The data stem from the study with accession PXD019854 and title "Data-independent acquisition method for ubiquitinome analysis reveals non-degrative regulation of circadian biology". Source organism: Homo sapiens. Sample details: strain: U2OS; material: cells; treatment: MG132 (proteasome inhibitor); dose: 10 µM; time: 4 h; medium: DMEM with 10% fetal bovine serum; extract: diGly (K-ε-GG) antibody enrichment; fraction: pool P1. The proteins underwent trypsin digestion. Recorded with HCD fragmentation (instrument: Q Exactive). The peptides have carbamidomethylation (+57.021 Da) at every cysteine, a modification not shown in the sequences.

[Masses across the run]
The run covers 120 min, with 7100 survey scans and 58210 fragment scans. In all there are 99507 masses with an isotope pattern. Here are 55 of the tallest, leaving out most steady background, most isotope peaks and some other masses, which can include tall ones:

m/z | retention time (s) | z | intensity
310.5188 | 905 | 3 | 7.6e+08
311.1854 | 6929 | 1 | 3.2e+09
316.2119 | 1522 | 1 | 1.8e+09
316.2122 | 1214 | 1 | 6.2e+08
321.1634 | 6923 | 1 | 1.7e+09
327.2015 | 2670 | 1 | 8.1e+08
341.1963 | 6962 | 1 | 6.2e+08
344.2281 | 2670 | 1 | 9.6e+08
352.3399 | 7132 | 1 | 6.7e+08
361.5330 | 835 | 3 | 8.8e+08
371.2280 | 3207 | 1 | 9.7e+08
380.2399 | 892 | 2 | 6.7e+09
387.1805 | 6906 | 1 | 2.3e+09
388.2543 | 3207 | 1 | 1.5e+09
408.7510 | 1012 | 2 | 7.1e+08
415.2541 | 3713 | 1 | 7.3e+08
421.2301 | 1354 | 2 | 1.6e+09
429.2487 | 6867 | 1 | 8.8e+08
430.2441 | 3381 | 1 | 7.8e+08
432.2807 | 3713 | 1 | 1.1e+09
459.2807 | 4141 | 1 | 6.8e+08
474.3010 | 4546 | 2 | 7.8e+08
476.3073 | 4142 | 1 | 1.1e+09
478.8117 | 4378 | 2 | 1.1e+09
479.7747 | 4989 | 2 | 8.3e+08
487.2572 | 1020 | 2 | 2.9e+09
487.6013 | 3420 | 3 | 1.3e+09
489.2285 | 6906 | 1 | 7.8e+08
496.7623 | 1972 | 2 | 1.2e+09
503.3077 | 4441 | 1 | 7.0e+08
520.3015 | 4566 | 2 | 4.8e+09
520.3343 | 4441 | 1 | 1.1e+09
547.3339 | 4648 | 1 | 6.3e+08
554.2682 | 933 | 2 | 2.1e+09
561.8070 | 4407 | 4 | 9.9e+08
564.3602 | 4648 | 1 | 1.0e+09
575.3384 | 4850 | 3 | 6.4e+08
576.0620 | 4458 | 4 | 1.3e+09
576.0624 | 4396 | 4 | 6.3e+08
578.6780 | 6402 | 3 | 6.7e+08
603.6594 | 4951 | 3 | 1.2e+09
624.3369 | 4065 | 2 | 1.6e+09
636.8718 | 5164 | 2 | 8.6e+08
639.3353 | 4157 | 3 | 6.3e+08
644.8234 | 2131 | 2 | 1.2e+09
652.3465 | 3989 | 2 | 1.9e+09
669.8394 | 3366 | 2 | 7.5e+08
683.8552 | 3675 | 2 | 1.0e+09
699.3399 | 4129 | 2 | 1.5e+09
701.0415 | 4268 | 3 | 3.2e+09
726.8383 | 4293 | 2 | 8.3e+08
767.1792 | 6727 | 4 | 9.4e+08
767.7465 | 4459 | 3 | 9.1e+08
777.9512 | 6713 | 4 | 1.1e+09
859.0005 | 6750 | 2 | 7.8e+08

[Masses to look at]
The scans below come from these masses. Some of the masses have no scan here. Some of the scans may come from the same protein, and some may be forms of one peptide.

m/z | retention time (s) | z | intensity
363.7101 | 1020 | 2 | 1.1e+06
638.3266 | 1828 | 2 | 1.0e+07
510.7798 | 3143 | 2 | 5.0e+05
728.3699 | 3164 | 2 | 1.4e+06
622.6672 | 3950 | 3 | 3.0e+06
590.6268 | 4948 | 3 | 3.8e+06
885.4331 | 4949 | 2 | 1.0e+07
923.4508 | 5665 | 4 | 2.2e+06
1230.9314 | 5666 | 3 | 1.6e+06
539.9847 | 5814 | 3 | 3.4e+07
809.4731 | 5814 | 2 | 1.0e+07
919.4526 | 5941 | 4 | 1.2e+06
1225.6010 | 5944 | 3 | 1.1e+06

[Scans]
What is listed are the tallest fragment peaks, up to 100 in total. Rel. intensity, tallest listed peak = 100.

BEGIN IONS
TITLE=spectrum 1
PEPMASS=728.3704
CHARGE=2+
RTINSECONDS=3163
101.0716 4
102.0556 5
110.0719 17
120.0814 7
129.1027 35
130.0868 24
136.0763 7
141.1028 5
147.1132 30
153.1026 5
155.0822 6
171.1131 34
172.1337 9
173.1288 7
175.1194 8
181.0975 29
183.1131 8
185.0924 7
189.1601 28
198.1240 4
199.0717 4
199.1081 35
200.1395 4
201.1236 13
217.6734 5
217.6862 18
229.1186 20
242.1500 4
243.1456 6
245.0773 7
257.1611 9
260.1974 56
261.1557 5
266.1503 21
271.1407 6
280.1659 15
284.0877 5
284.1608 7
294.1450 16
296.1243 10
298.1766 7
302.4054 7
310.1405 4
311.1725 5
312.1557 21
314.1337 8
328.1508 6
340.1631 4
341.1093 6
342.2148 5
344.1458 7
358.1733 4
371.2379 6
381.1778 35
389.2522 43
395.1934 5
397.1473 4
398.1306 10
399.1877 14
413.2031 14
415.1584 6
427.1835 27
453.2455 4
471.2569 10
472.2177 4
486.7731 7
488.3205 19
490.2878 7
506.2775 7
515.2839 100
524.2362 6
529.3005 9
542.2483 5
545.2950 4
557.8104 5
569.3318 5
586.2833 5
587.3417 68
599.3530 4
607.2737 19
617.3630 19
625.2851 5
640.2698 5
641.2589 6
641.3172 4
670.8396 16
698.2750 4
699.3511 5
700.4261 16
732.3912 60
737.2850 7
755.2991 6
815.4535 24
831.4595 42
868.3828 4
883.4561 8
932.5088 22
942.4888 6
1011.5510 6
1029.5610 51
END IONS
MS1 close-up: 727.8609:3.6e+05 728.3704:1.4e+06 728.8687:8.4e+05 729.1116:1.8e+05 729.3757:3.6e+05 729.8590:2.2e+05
Matches:
  [Gln->pyro-Glu]-QSLDPTVDEVK[GG]K, 0.99
From: Regulatory-associated protein of mTOR (RPTOR, Q8N122)
Ion assignments: 101.0716 = imm. Q, 102.0556 = imm. E, 129.1027 = y_1-H2O, 130.0868 = y_1-NH3, 147.1132 = y_1, 199.0717 = b_2, 280.1659 = internal-PTV-H2O, 284.1608 = a_3, 294.1450 = b_3-H2O, 296.1243 = internal-DPT-H2O, 298.1766 = internal-PTV, 312.1557 = b_3, 314.1337 = internal-DPT, 344.1458 = internal-VDE, 389.2522 = y_2, 399.1877 = a_4, 413.2031 = internal-SLDP, 427.1835 = b_4, 453.2455 = internal-EVK[GG]-H2O, 471.2569 = internal-EVK[GG], 488.3205 = y_3, 506.2775 = y_8-H2O++, 515.2839 = y_8++, 524.2362 = b_5, 542.2483 = internal-PTVDE, 586.2833 = internal-DEVK[GG], 599.3530 = y_4-H2O, 607.2737 = b_6-H2O, 617.3630 = y_4, 625.2851 = b_6, 641.3172 = internal-PTVDEV, 732.3912 = y_5, 831.4595 = y_6, 932.5088 = y_7, 1011.5510 = y_8-H2O, 1029.5610 = y_8

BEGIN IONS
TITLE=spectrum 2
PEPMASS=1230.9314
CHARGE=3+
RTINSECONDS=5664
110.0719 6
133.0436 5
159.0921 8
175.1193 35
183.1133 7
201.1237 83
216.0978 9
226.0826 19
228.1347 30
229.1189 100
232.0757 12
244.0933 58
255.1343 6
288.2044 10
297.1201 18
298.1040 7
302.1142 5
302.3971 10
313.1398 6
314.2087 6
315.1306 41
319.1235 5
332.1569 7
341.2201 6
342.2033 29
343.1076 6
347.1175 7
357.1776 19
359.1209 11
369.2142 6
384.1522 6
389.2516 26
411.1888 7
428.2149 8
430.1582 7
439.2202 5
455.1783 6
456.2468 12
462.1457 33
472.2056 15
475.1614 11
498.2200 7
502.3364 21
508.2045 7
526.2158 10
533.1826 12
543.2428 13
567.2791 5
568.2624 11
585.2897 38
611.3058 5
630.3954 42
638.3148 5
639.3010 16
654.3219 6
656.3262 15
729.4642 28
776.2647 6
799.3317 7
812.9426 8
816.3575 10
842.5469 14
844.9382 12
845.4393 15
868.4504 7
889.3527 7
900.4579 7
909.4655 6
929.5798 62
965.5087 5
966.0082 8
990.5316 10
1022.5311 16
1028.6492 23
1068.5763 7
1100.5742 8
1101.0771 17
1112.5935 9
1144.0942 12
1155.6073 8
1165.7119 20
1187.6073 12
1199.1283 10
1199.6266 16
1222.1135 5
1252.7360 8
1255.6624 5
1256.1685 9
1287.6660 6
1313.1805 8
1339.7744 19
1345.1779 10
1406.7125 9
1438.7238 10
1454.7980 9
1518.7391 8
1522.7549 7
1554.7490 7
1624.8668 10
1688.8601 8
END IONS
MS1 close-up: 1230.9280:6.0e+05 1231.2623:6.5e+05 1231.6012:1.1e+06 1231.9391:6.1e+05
Matches:
  DLINEACWDISSSGVNLQSM[Oxidation]DSSHVSLVQLTLR, 0.99
From: Proliferating cell nuclear antigen (PCNA, P12004)
Ion assignments: 110.0719 = imm. H, 133.0436 = imm. C(cam), 159.0921 = imm. W, 175.1193 = y_1, 201.1237 = a_2, 216.0978 = internal-QS, 226.0826 = internal-NE-H2O, 228.1347 = internal-IN, 229.1189 = b_2, 232.0757 = internal-AC, 244.0933 = internal-NE, 288.2044 = y_2, 297.1201 = internal-NEA-H2O, 302.1142 = internal-WD, 314.2087 = a_3, 315.1306 = internal-NEA, 319.1235 = internal-SSSG, 341.2201 = internal-LIN, 342.2033 = b_3, 347.1175 = internal-CW, 357.1776 = internal-INE, 389.2516 = y_3, 428.2149 = internal-INEA, 439.2202 = b_4-NH3, 456.2468 = b_4, 462.1457 = internal-CWD, 475.1614 = internal-NEAC, 502.3364 = y_4, 533.1826 = internal-ACWD, 567.2791 = b_5-H2O, 568.2624 = b_5-NH3, 585.2897 = b_5, 630.3954 = y_5, 638.3148 = b_6-H2O, 639.3010 = b_6-NH3, 656.3262 = b_6, 729.4642 = y_6, 799.3317 = b_7-NH3, 812.9426 = y_15-CH4SO++, 816.3575 = b_7, 842.5469 = y_7, 844.9382 = y_15++, 845.4393 = y_15++ isotope, 900.4579 = y_16-NH3++, 929.5798 = y_8, 965.5087 = y_17++, 966.0082 = y_17++ isotope, 990.5316 = y_18-CH4SO++, 1022.5311 = y_18++, 1028.6492 = y_9, 1068.5763 = y_20-CH4SO++, 1100.5742 = y_20++, 1101.0771 = y_20++ isotope, 1144.0942 = y_21++, 1155.6073 = y_22-CH4SO++, 1165.7119 = y_10, 1187.6073 = y_22++, 1222.1135 = y_23-H2O++, 1252.7360 = y_11, 1255.6624 = y_24-CH4SO++, 1256.1685 = y_24-CH4SO++ isotope, 1287.6660 = y_24++, 1313.1805 = y_25-CH4SO++, 1339.7744 = y_12, 1345.1779 = y_25++, 1454.7980 = y_13, 1624.8668 = y_15-CH4SO, 1688.8601 = y_15

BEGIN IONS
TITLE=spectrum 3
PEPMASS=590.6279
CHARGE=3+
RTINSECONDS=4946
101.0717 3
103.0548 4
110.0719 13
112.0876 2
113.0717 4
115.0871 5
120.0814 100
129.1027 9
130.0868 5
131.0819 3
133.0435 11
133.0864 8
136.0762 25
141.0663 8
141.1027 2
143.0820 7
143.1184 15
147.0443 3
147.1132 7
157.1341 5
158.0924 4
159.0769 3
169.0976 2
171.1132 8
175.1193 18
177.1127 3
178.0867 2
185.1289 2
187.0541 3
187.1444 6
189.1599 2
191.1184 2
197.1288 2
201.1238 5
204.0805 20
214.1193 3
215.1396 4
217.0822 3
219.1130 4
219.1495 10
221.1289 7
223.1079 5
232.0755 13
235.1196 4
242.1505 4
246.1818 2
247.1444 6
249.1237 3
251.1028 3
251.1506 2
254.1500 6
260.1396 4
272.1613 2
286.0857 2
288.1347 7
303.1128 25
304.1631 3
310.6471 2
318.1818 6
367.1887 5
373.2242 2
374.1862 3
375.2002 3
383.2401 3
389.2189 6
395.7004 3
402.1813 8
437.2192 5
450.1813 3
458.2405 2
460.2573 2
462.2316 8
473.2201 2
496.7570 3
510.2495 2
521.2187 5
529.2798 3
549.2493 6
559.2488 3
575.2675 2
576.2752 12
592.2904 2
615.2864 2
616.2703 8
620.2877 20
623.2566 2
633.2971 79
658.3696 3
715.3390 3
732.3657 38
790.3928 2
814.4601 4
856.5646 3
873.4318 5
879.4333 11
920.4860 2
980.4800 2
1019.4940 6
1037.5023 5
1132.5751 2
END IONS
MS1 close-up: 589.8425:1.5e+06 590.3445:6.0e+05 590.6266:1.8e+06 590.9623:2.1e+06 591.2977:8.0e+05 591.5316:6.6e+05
Matches:
  CAAVFALGTFVGNSAER, 0.99
From: Regulatory-associated protein of mTOR (RPTOR, Q8N122)
Ion assignments: 112.0876 = imm. R-NH3, 115.0871 = internal-AA-CO, 120.0814 = imm. F, 131.0819 = internal-GT-CO, 133.0435 = a_1, 141.0663 = internal-GT-H2O, 143.0820 = internal-AA, 143.1184 = internal-AV-CO, 157.1341 = internal-AL-CO, 158.0924 = y_1-NH3, 159.0769 = internal-GT, 171.1132 = internal-AV, 175.1193 = y_1, 185.1289 = internal-AL, 191.1184 = internal-FA-CO, 204.0805 = a_2, 219.1130 = internal-FA, 219.1495 = internal-VF-CO, 221.1289 = internal-TF-CO, 223.1079 = y_4-NH3++, 232.0755 = b_2, 242.1505 = internal-AAV, 247.1444 = internal-VF, 249.1237 = internal-TF, 254.1500 = internal-LGT-H2O, 272.1613 = internal-LGT, 303.1128 = b_3, 304.1631 = y_2, 318.1818 = internal-AVF, 374.1862 = a_4, 375.2002 = y_3, 389.2189 = internal-AAVF, 402.1813 = b_4, 462.2316 = y_4, 510.2495 = y_10-H2O++, 549.2493 = b_5, 559.2488 = y_5-NH3, 576.2752 = y_5, 592.2904 = a_6, 615.2864 = y_6-H2O, 616.2703 = y_6-NH3, 620.2877 = b_6, 633.2971 = y_6, 715.3390 = y_7-NH3, 732.3657 = y_7, 790.3928 = b_8, 873.4318 = b_9-H2O, 879.4333 = y_8, 980.4800 = y_9, 1019.4940 = y_10-H2O, 1037.5023 = y_10, 1132.5751 = y_11-H2O

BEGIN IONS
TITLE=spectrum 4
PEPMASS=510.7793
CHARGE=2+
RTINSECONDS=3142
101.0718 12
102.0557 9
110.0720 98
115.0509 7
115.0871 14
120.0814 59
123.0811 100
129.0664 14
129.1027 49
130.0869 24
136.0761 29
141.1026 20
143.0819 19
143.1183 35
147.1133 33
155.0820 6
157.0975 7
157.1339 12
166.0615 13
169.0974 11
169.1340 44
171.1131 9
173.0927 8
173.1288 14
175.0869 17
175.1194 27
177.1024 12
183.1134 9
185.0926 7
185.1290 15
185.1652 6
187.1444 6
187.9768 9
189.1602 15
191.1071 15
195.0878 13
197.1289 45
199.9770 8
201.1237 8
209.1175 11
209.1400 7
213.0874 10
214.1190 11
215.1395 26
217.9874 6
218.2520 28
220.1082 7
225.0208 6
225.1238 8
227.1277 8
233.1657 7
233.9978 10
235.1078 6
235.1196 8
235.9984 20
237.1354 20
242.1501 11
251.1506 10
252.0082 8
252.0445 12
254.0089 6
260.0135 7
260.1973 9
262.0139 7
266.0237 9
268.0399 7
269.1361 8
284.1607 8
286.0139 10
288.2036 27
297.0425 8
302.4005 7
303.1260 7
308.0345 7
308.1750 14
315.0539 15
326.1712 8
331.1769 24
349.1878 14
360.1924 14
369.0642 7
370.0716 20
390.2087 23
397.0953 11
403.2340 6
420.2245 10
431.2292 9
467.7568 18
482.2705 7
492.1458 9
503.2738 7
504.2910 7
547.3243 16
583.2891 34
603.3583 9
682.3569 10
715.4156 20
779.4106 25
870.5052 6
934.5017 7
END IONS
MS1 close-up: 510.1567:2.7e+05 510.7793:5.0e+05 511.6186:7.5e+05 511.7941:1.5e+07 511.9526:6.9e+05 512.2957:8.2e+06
Matches: unassigned

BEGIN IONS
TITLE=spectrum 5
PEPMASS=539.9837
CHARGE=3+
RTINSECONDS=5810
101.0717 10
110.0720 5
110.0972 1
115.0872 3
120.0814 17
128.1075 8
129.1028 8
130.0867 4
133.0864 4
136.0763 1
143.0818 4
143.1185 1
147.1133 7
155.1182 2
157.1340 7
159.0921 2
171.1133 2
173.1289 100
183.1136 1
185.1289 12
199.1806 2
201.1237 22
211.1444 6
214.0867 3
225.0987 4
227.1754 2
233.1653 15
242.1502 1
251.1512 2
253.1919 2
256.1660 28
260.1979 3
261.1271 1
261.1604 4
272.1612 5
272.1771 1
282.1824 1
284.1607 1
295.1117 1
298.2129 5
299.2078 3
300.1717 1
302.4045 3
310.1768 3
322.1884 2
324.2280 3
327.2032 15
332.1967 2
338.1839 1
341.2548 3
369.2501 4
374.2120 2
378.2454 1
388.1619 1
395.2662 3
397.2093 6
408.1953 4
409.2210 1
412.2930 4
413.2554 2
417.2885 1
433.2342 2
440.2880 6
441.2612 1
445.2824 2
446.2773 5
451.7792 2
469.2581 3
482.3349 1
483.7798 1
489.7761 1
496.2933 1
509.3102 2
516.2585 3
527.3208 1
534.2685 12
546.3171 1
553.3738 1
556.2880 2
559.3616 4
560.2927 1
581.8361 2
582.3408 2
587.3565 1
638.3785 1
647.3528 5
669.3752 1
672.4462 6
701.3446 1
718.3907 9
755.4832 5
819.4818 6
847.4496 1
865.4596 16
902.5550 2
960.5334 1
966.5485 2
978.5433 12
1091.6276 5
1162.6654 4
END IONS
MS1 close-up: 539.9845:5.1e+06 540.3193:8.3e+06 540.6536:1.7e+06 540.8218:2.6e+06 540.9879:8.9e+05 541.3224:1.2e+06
Matches:
  TVAALALLFAIHSYK, 0.99
From: Structural maintenance of chromosomes protein 1A (SMC1A, Q14683)
Ion assignments: 110.0720 = imm. H, 115.0872 = internal-AA-CO, 120.0814 = imm. F, 129.1028 = y_1-H2O, 130.0867 = y_1-NH3, 136.0763 = imm. Y, 143.0818 = internal-AA, 143.1185 = internal-VA-CO, 147.1133 = y_1, 157.1340 = internal-AL-CO, 171.1133 = internal-VA, 173.1289 = a_2, 183.1136 = b_2-H2O, 185.1289 = internal-AL, 199.1806 = internal-LL-CO, 201.1237 = b_2, 225.0987 = internal-HS, 227.1754 = internal-LL, 233.1653 = internal-LF-CO, 242.1502 = internal-VAA, 251.1512 = internal-IH, 256.1660 = internal-AAL, 261.1604 = internal-LF, 272.1612 = b_3, 298.2129 = internal-LAL, 310.1768 = y_2, 322.1884 = internal-AIH, 327.2032 = internal-AALA, 332.1967 = internal-LFA, 338.1839 = internal-IHS, 369.2501 = internal-ALAL, 388.1619 = internal-HSY, 397.2093 = y_3, 409.2210 = internal-AIHS, 433.2342 = y_7++, 445.2824 = internal-ALLF, 469.2581 = internal-FAIH, 489.7761 = y_8++, 509.3102 = b_6-H2O, 516.2585 = y_4-H2O, 527.3208 = b_6, 534.2685 = y_4, 546.3171 = y_9++, 581.8361 = y_10++, 582.3408 = y_10++ isotope, 638.3785 = y_11++, 647.3528 = y_5, 718.3907 = y_6, 847.4496 = y_7-H2O, 865.4596 = y_7, 960.5334 = y_8-H2O, 978.5433 = y_8, 1091.6276 = y_9, 1162.6654 = y_10

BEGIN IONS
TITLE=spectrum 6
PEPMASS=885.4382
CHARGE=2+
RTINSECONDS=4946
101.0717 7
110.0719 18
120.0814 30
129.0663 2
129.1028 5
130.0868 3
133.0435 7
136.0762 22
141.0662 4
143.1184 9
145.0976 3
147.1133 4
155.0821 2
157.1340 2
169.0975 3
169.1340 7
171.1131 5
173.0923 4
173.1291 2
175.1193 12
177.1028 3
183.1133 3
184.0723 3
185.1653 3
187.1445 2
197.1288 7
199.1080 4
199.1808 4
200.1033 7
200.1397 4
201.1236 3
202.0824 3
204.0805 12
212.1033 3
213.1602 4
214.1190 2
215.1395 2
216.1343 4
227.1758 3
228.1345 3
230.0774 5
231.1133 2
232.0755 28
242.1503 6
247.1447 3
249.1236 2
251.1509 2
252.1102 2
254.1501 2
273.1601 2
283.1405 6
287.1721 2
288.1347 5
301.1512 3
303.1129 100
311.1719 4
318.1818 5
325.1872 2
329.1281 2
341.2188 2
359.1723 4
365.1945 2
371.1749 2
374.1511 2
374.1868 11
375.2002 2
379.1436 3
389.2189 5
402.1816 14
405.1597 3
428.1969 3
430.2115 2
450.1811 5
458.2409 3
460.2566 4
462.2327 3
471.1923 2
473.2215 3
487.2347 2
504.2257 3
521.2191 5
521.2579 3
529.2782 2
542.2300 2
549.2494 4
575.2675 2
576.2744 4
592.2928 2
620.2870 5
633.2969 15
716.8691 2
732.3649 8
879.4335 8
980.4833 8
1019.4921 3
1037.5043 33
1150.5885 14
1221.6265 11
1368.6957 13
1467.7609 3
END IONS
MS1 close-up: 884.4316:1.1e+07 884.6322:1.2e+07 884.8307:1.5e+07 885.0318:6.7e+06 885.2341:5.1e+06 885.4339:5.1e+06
The same neutral mass as scan 3, in a different charge state and at about the same time. The peaks in common include that scan's y_3, y_4, y_5, y_6, y_7, y_8, y_9 and y_10.
Matches:
  CAAVFALGTFVGNSAER, 0.99
From: Regulatory-associated protein of mTOR (RPTOR, Q8N122)
Ion assignments: 120.0814 = imm. F, 133.0435 = a_1, 143.1184 = internal-AV-CO, 171.1131 = internal-AV, 175.1193 = y_1, 184.0723 = internal-NS-H2O, 202.0824 = internal-NS, 204.0805 = a_2, 231.1133 = internal-TF-H2O, 232.0755 = b_2, 242.1503 = internal-AAV, 247.1447 = internal-VF, 249.1236 = internal-TF, 303.1129 = b_3, 318.1818 = internal-AVF, 374.1868 = a_4, 375.2002 = y_3, 389.2189 = internal-AAVF, 402.1816 = b_4, 462.2327 = y_4, 521.2579 = a_5, 549.2494 = b_5, 576.2744 = y_5, 592.2928 = a_6, 620.2870 = b_6, 633.2969 = y_6, 732.3649 = y_7, 879.4335 = y_8, 980.4833 = y_9, 1019.4921 = y_10-H2O, 1037.5043 = y_10, 1150.5885 = y_11, 1221.6265 = y_12, 1368.6957 = y_13, 1467.7609 = y_14

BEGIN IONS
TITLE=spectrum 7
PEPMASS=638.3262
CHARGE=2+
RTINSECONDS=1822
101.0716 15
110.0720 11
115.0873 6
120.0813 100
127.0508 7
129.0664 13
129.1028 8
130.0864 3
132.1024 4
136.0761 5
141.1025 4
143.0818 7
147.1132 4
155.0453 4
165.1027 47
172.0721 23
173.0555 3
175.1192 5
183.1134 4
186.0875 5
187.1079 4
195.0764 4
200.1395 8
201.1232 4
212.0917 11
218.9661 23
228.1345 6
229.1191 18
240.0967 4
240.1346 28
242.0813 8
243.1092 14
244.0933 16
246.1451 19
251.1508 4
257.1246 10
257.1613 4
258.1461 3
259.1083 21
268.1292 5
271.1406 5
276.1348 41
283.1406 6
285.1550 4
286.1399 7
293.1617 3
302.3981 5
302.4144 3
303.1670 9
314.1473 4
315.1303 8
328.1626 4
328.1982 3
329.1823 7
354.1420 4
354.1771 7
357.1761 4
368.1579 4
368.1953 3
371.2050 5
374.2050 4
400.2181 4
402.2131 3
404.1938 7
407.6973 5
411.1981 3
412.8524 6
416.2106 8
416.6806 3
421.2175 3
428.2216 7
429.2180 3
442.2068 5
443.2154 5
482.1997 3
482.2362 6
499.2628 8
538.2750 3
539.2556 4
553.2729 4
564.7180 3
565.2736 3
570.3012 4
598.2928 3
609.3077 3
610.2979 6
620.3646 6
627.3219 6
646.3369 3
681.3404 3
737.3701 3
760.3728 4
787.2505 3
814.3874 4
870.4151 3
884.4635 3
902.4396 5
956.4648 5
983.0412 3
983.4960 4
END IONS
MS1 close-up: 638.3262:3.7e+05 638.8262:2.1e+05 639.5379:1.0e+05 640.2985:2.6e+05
Matches:
  FQQK[GG]NAAAGNL, 0.99
From: Puromycin-sensitive aminopeptidase-like protein (NPEPPSL1, A6NEC2)
Ion assignments: 101.0716 = imm. Q, 120.0813 = imm. F, 132.1024 = y_1, 228.1345 = y_2-H2O, 229.1191 = y_2-NH3, 243.1092 = internal-AGN, 246.1451 = y_2, 257.1246 = internal-NAA, 259.1083 = b_2-NH3, 271.1406 = internal-AAAG, 276.1348 = b_2, 285.1550 = y_3-H2O, 286.1399 = y_3-NH3, 303.1670 = y_3, 314.1473 = internal-AAGN, 328.1626 = internal-NAAA, 357.1761 = y_4-NH3, 374.2050 = y_4, 404.1938 = b_3, 407.6973 = b_6-NH3++, 416.2106 = b_6++, 443.2154 = b_7-NH3++, 499.2628 = internal-QQK[GG], 646.3369 = b_4, 760.3728 = b_5, 814.3874 = b_6-NH3, 956.4648 = b_8-NH3, 983.4960 = y_9-NH3

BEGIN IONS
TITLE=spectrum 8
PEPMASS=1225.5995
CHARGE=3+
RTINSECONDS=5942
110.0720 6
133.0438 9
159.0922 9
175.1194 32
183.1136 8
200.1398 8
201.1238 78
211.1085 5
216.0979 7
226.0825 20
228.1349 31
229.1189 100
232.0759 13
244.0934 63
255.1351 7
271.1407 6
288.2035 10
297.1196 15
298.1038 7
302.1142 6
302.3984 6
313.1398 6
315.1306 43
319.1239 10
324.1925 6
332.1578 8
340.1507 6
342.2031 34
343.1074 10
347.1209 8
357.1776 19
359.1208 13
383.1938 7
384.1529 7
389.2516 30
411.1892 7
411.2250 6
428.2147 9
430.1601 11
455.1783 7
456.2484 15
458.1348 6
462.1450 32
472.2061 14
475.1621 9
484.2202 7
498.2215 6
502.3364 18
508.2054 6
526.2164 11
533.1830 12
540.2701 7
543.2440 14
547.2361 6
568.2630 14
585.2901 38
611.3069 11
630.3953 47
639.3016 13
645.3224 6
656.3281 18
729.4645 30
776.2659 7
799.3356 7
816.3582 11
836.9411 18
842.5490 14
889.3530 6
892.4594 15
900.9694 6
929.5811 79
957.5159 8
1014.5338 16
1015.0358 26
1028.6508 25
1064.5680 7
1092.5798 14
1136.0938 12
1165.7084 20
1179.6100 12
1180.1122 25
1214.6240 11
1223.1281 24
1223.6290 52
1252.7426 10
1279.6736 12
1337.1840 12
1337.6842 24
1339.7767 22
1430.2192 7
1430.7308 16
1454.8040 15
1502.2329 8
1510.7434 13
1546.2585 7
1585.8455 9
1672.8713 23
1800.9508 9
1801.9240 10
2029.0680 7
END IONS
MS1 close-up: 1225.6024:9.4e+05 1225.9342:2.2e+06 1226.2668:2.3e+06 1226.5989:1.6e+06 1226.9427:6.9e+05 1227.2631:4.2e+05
Against scan 2, this peptide measures about 16.00 Da lighter. The peaks in common include that scan's y_6, y_7, y_8, y_9, y_10, y_11, y_12 and y_13. Moved by the same mass, divided by the ion's charge: that scan's y_15 to 1672.8713, y_15++ to 836.9411, y_17++ to 957.5159, y_18++ to 1014.5338, y_20++ to 1092.5798.
Matches:
  DLINEACWDISSSGVNLQSMDSSHVSLVQLTLR, 0.99
From: Proliferating cell nuclear antigen (PCNA, P12004)
Ion assignments: 110.0720 = imm. H, 133.0438 = imm. C(cam), 159.0922 = imm. W, 175.1194 = y_1, 200.1398 = internal-IN-CO, 201.1238 = a_2, 211.1085 = b_2-H2O, 216.0979 = internal-QS, 226.0825 = internal-NE-H2O, 228.1349 = internal-IN, 229.1189 = b_2, 232.0759 = internal-AC, 244.0934 = internal-NE, 271.1407 = internal-GVN, 288.2035 = y_2, 297.1196 = internal-NEA-H2O, 302.1142 = internal-WD, 315.1306 = internal-NEA, 319.1239 = internal-SSSG, 324.1925 = b_3-H2O, 342.2031 = b_3, 347.1209 = internal-CW, 357.1776 = internal-INE, 389.2516 = y_3, 428.2147 = internal-INEA, 456.2484 = b_4, 462.1450 = internal-CWD, 475.1621 = internal-NEAC, 502.3364 = y_4, 533.1830 = internal-ACWD, 568.2630 = b_5-NH3, 585.2901 = b_5, 630.3953 = y_5, 639.3016 = b_6-NH3, 656.3281 = b_6, 729.4645 = y_6, 799.3356 = b_7-NH3, 816.3582 = b_7, 836.9411 = y_15++, 842.5490 = y_7, 892.4594 = y_16-NH3++, 900.9694 = y_16++, 929.5811 = y_8, 957.5159 = y_17++, 1014.5338 = y_18++, 1015.0358 = y_18++ isotope, 1028.6508 = y_9, 1092.5798 = y_20++, 1136.0938 = y_21++, 1165.7084 = y_10, 1179.6100 = y_22++, 1180.1122 = y_22++ isotope, 1214.6240 = y_23-NH3++, 1223.1281 = y_23++, 1223.6290 = y_23++ isotope, 1252.7426 = y_11, 1279.6736 = y_24++, 1337.1840 = y_25++, 1337.6842 = y_25++ isotope, 1339.7767 = y_12, 1430.2192 = y_26++, 1430.7308 = y_26++ isotope, 1454.8040 = y_13, 1585.8455 = y_14, 1672.8713 = y_15

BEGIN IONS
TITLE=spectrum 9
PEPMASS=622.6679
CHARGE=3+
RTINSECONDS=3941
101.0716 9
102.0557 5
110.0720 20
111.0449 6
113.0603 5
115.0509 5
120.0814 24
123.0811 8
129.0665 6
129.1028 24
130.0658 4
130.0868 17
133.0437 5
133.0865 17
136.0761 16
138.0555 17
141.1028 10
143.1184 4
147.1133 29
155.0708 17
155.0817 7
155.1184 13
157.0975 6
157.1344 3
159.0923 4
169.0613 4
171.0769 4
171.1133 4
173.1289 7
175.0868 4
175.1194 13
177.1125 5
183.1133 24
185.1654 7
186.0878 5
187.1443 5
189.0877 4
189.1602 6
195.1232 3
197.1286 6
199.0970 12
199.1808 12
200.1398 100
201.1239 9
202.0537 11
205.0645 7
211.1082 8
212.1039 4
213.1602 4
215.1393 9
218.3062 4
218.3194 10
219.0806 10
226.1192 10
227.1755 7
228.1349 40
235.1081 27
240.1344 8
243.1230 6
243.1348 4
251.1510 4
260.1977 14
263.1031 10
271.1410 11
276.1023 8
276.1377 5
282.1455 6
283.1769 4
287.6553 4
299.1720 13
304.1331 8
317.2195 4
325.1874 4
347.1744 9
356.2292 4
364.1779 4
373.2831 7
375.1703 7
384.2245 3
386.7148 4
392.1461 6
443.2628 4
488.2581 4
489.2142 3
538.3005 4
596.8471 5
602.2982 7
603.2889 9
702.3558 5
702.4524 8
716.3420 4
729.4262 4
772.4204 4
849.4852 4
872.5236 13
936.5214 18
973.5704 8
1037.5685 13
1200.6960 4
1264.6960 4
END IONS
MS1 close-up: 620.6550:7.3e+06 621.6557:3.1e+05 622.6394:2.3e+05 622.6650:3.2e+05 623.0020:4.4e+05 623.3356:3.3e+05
Matches:
  NLAM[Oxidation]GVNLTSM[Oxidation]SK[GG]ILK, 0.99
From: Proliferating cell nuclear antigen (PCNA, P12004)
Ion assignments: 129.1028 = y_1-H2O, 130.0868 = y_1-NH3, 147.1133 = y_1, 187.1443 = y_3++, 200.1398 = a_2, 211.1082 = b_2-NH3, 228.1349 = b_2, 260.1977 = y_2, 271.1410 = internal-GVN, 276.1023 = internal-AM[Oxidation]G, 282.1455 = b_3-NH3, 299.1720 = b_3, 304.1331 = internal-M[Oxidation]GV, 373.2831 = y_3, 375.1703 = internal-AM[Oxidation]GV, 384.2245 = internal-GVNL, 443.2628 = internal-SK[GG]I, 538.3005 = b_6-CH4SO, 602.2982 = b_6, 702.4524 = y_5, 716.3420 = b_7, 849.4852 = y_6, 872.5236 = y_7-CH4SO, 936.5214 = y_7, 973.5704 = y_8-CH4SO, 1037.5685 = y_8, 1200.6960 = y_10-CH4SO, 1264.6960 = y_10

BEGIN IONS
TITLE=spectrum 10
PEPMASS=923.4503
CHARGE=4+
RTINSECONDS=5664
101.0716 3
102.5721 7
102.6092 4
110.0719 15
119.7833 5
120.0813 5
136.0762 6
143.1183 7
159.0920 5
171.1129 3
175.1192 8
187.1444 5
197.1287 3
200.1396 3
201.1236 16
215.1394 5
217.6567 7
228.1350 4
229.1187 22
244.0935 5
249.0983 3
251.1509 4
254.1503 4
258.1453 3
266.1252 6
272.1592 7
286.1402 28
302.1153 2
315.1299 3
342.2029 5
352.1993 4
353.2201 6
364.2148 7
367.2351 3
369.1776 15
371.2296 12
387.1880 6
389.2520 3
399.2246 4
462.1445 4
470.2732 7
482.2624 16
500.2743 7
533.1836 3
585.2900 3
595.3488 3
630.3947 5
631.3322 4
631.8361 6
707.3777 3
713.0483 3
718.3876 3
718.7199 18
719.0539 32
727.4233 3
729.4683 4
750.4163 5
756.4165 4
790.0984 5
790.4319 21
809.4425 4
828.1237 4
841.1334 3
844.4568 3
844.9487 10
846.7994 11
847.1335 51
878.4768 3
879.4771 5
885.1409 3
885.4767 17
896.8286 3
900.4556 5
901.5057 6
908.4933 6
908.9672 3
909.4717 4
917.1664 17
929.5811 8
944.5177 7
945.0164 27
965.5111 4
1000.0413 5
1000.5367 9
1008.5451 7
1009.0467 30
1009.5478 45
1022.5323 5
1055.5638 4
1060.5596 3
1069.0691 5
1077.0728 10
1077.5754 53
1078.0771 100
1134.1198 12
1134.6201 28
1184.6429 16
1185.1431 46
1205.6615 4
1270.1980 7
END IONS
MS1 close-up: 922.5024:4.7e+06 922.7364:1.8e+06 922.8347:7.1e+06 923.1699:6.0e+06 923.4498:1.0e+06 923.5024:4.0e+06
Same neutral mass as scan 2, in a different charge state and at about the same time. The peaks in common include scan 2's b_5, y_1, y_3, y_5, y_6, y_8, y_17++ and y_18++.
Matches:
  DLINEACWDISSSGVNLQSM[Oxidation]DSSHVSLVQLTLR, 0.90
From: Proliferating cell nuclear antigen (PCNA, P12004)
Ion assignments: 101.0716 = imm. Q, 110.0719 = imm. H, 159.0920 = imm. W, 175.1192 = y_1, 201.1236 = a_2, 229.1187 = b_2, 342.2029 = b_3, 389.2520 = y_3, 585.2900 = b_5, 630.3947 = y_5, 729.4683 = y_6, 900.4556 = y_16-NH3++, 908.9672 = y_16++, 909.4717 = y_16++ isotope, 929.5811 = y_8, 965.5111 = y_17++, 1022.5323 = y_18++

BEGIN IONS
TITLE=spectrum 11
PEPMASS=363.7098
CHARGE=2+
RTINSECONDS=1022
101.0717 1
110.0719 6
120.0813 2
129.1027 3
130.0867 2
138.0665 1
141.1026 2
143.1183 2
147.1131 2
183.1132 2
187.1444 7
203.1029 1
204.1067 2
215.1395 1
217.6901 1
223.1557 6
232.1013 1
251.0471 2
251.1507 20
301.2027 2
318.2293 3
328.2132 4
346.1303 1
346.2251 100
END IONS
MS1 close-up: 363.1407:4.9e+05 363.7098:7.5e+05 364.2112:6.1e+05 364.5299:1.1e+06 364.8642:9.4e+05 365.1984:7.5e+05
Matches: no peptide assigned

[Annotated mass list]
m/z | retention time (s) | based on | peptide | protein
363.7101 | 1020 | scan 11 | unknown | -
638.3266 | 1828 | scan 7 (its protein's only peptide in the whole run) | FQQK[GG]NAAAGNL | NPEPPSL1 (rests on one peptide)
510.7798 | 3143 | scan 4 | unknown | -
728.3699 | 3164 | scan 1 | [Gln->pyro-Glu]-QSLDPTVDEVK[GG]K | RPTOR
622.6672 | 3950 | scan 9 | NLAM[Oxidation]GVNLTSM[Oxidation]SK[GG]ILK | PCNA
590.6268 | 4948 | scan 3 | CAAVFALGTFVGNSAER | RPTOR
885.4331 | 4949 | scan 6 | CAAVFALGTFVGNSAER | RPTOR
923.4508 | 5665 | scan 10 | DLINEACWDISSSGVNLQSM[Oxidation]DSSHVSLVQLTLR | PCNA
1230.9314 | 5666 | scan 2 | DLINEACWDISSSGVNLQSM[Oxidation]DSSHVSLVQLTLR | PCNA
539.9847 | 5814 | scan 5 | TVAALALLFAIHSYK | SMC1A
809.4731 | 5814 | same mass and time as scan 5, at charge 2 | TVAALALLFAIHSYK | SMC1A
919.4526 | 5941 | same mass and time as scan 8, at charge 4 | DLINEACWDISSSGVNLQSMDSSHVSLVQLTLR | PCNA
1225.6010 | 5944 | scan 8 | DLINEACWDISSSGVNLQSMDSSHVSLVQLTLR | PCNA

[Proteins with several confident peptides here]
- Scans 1, 3 and 6: 2 peptides of Regulatory-associated protein of mTOR (RPTOR, Q8N122). These scans cover residues 121-132 and 617-633 of its 1335 residues.
- Scans 2, 8, 9 and 10: 2 peptides of Proliferating cell nuclear antigen (PCNA, P12004). These scans cover residues 21-53 and 65-80 of its 261 residues.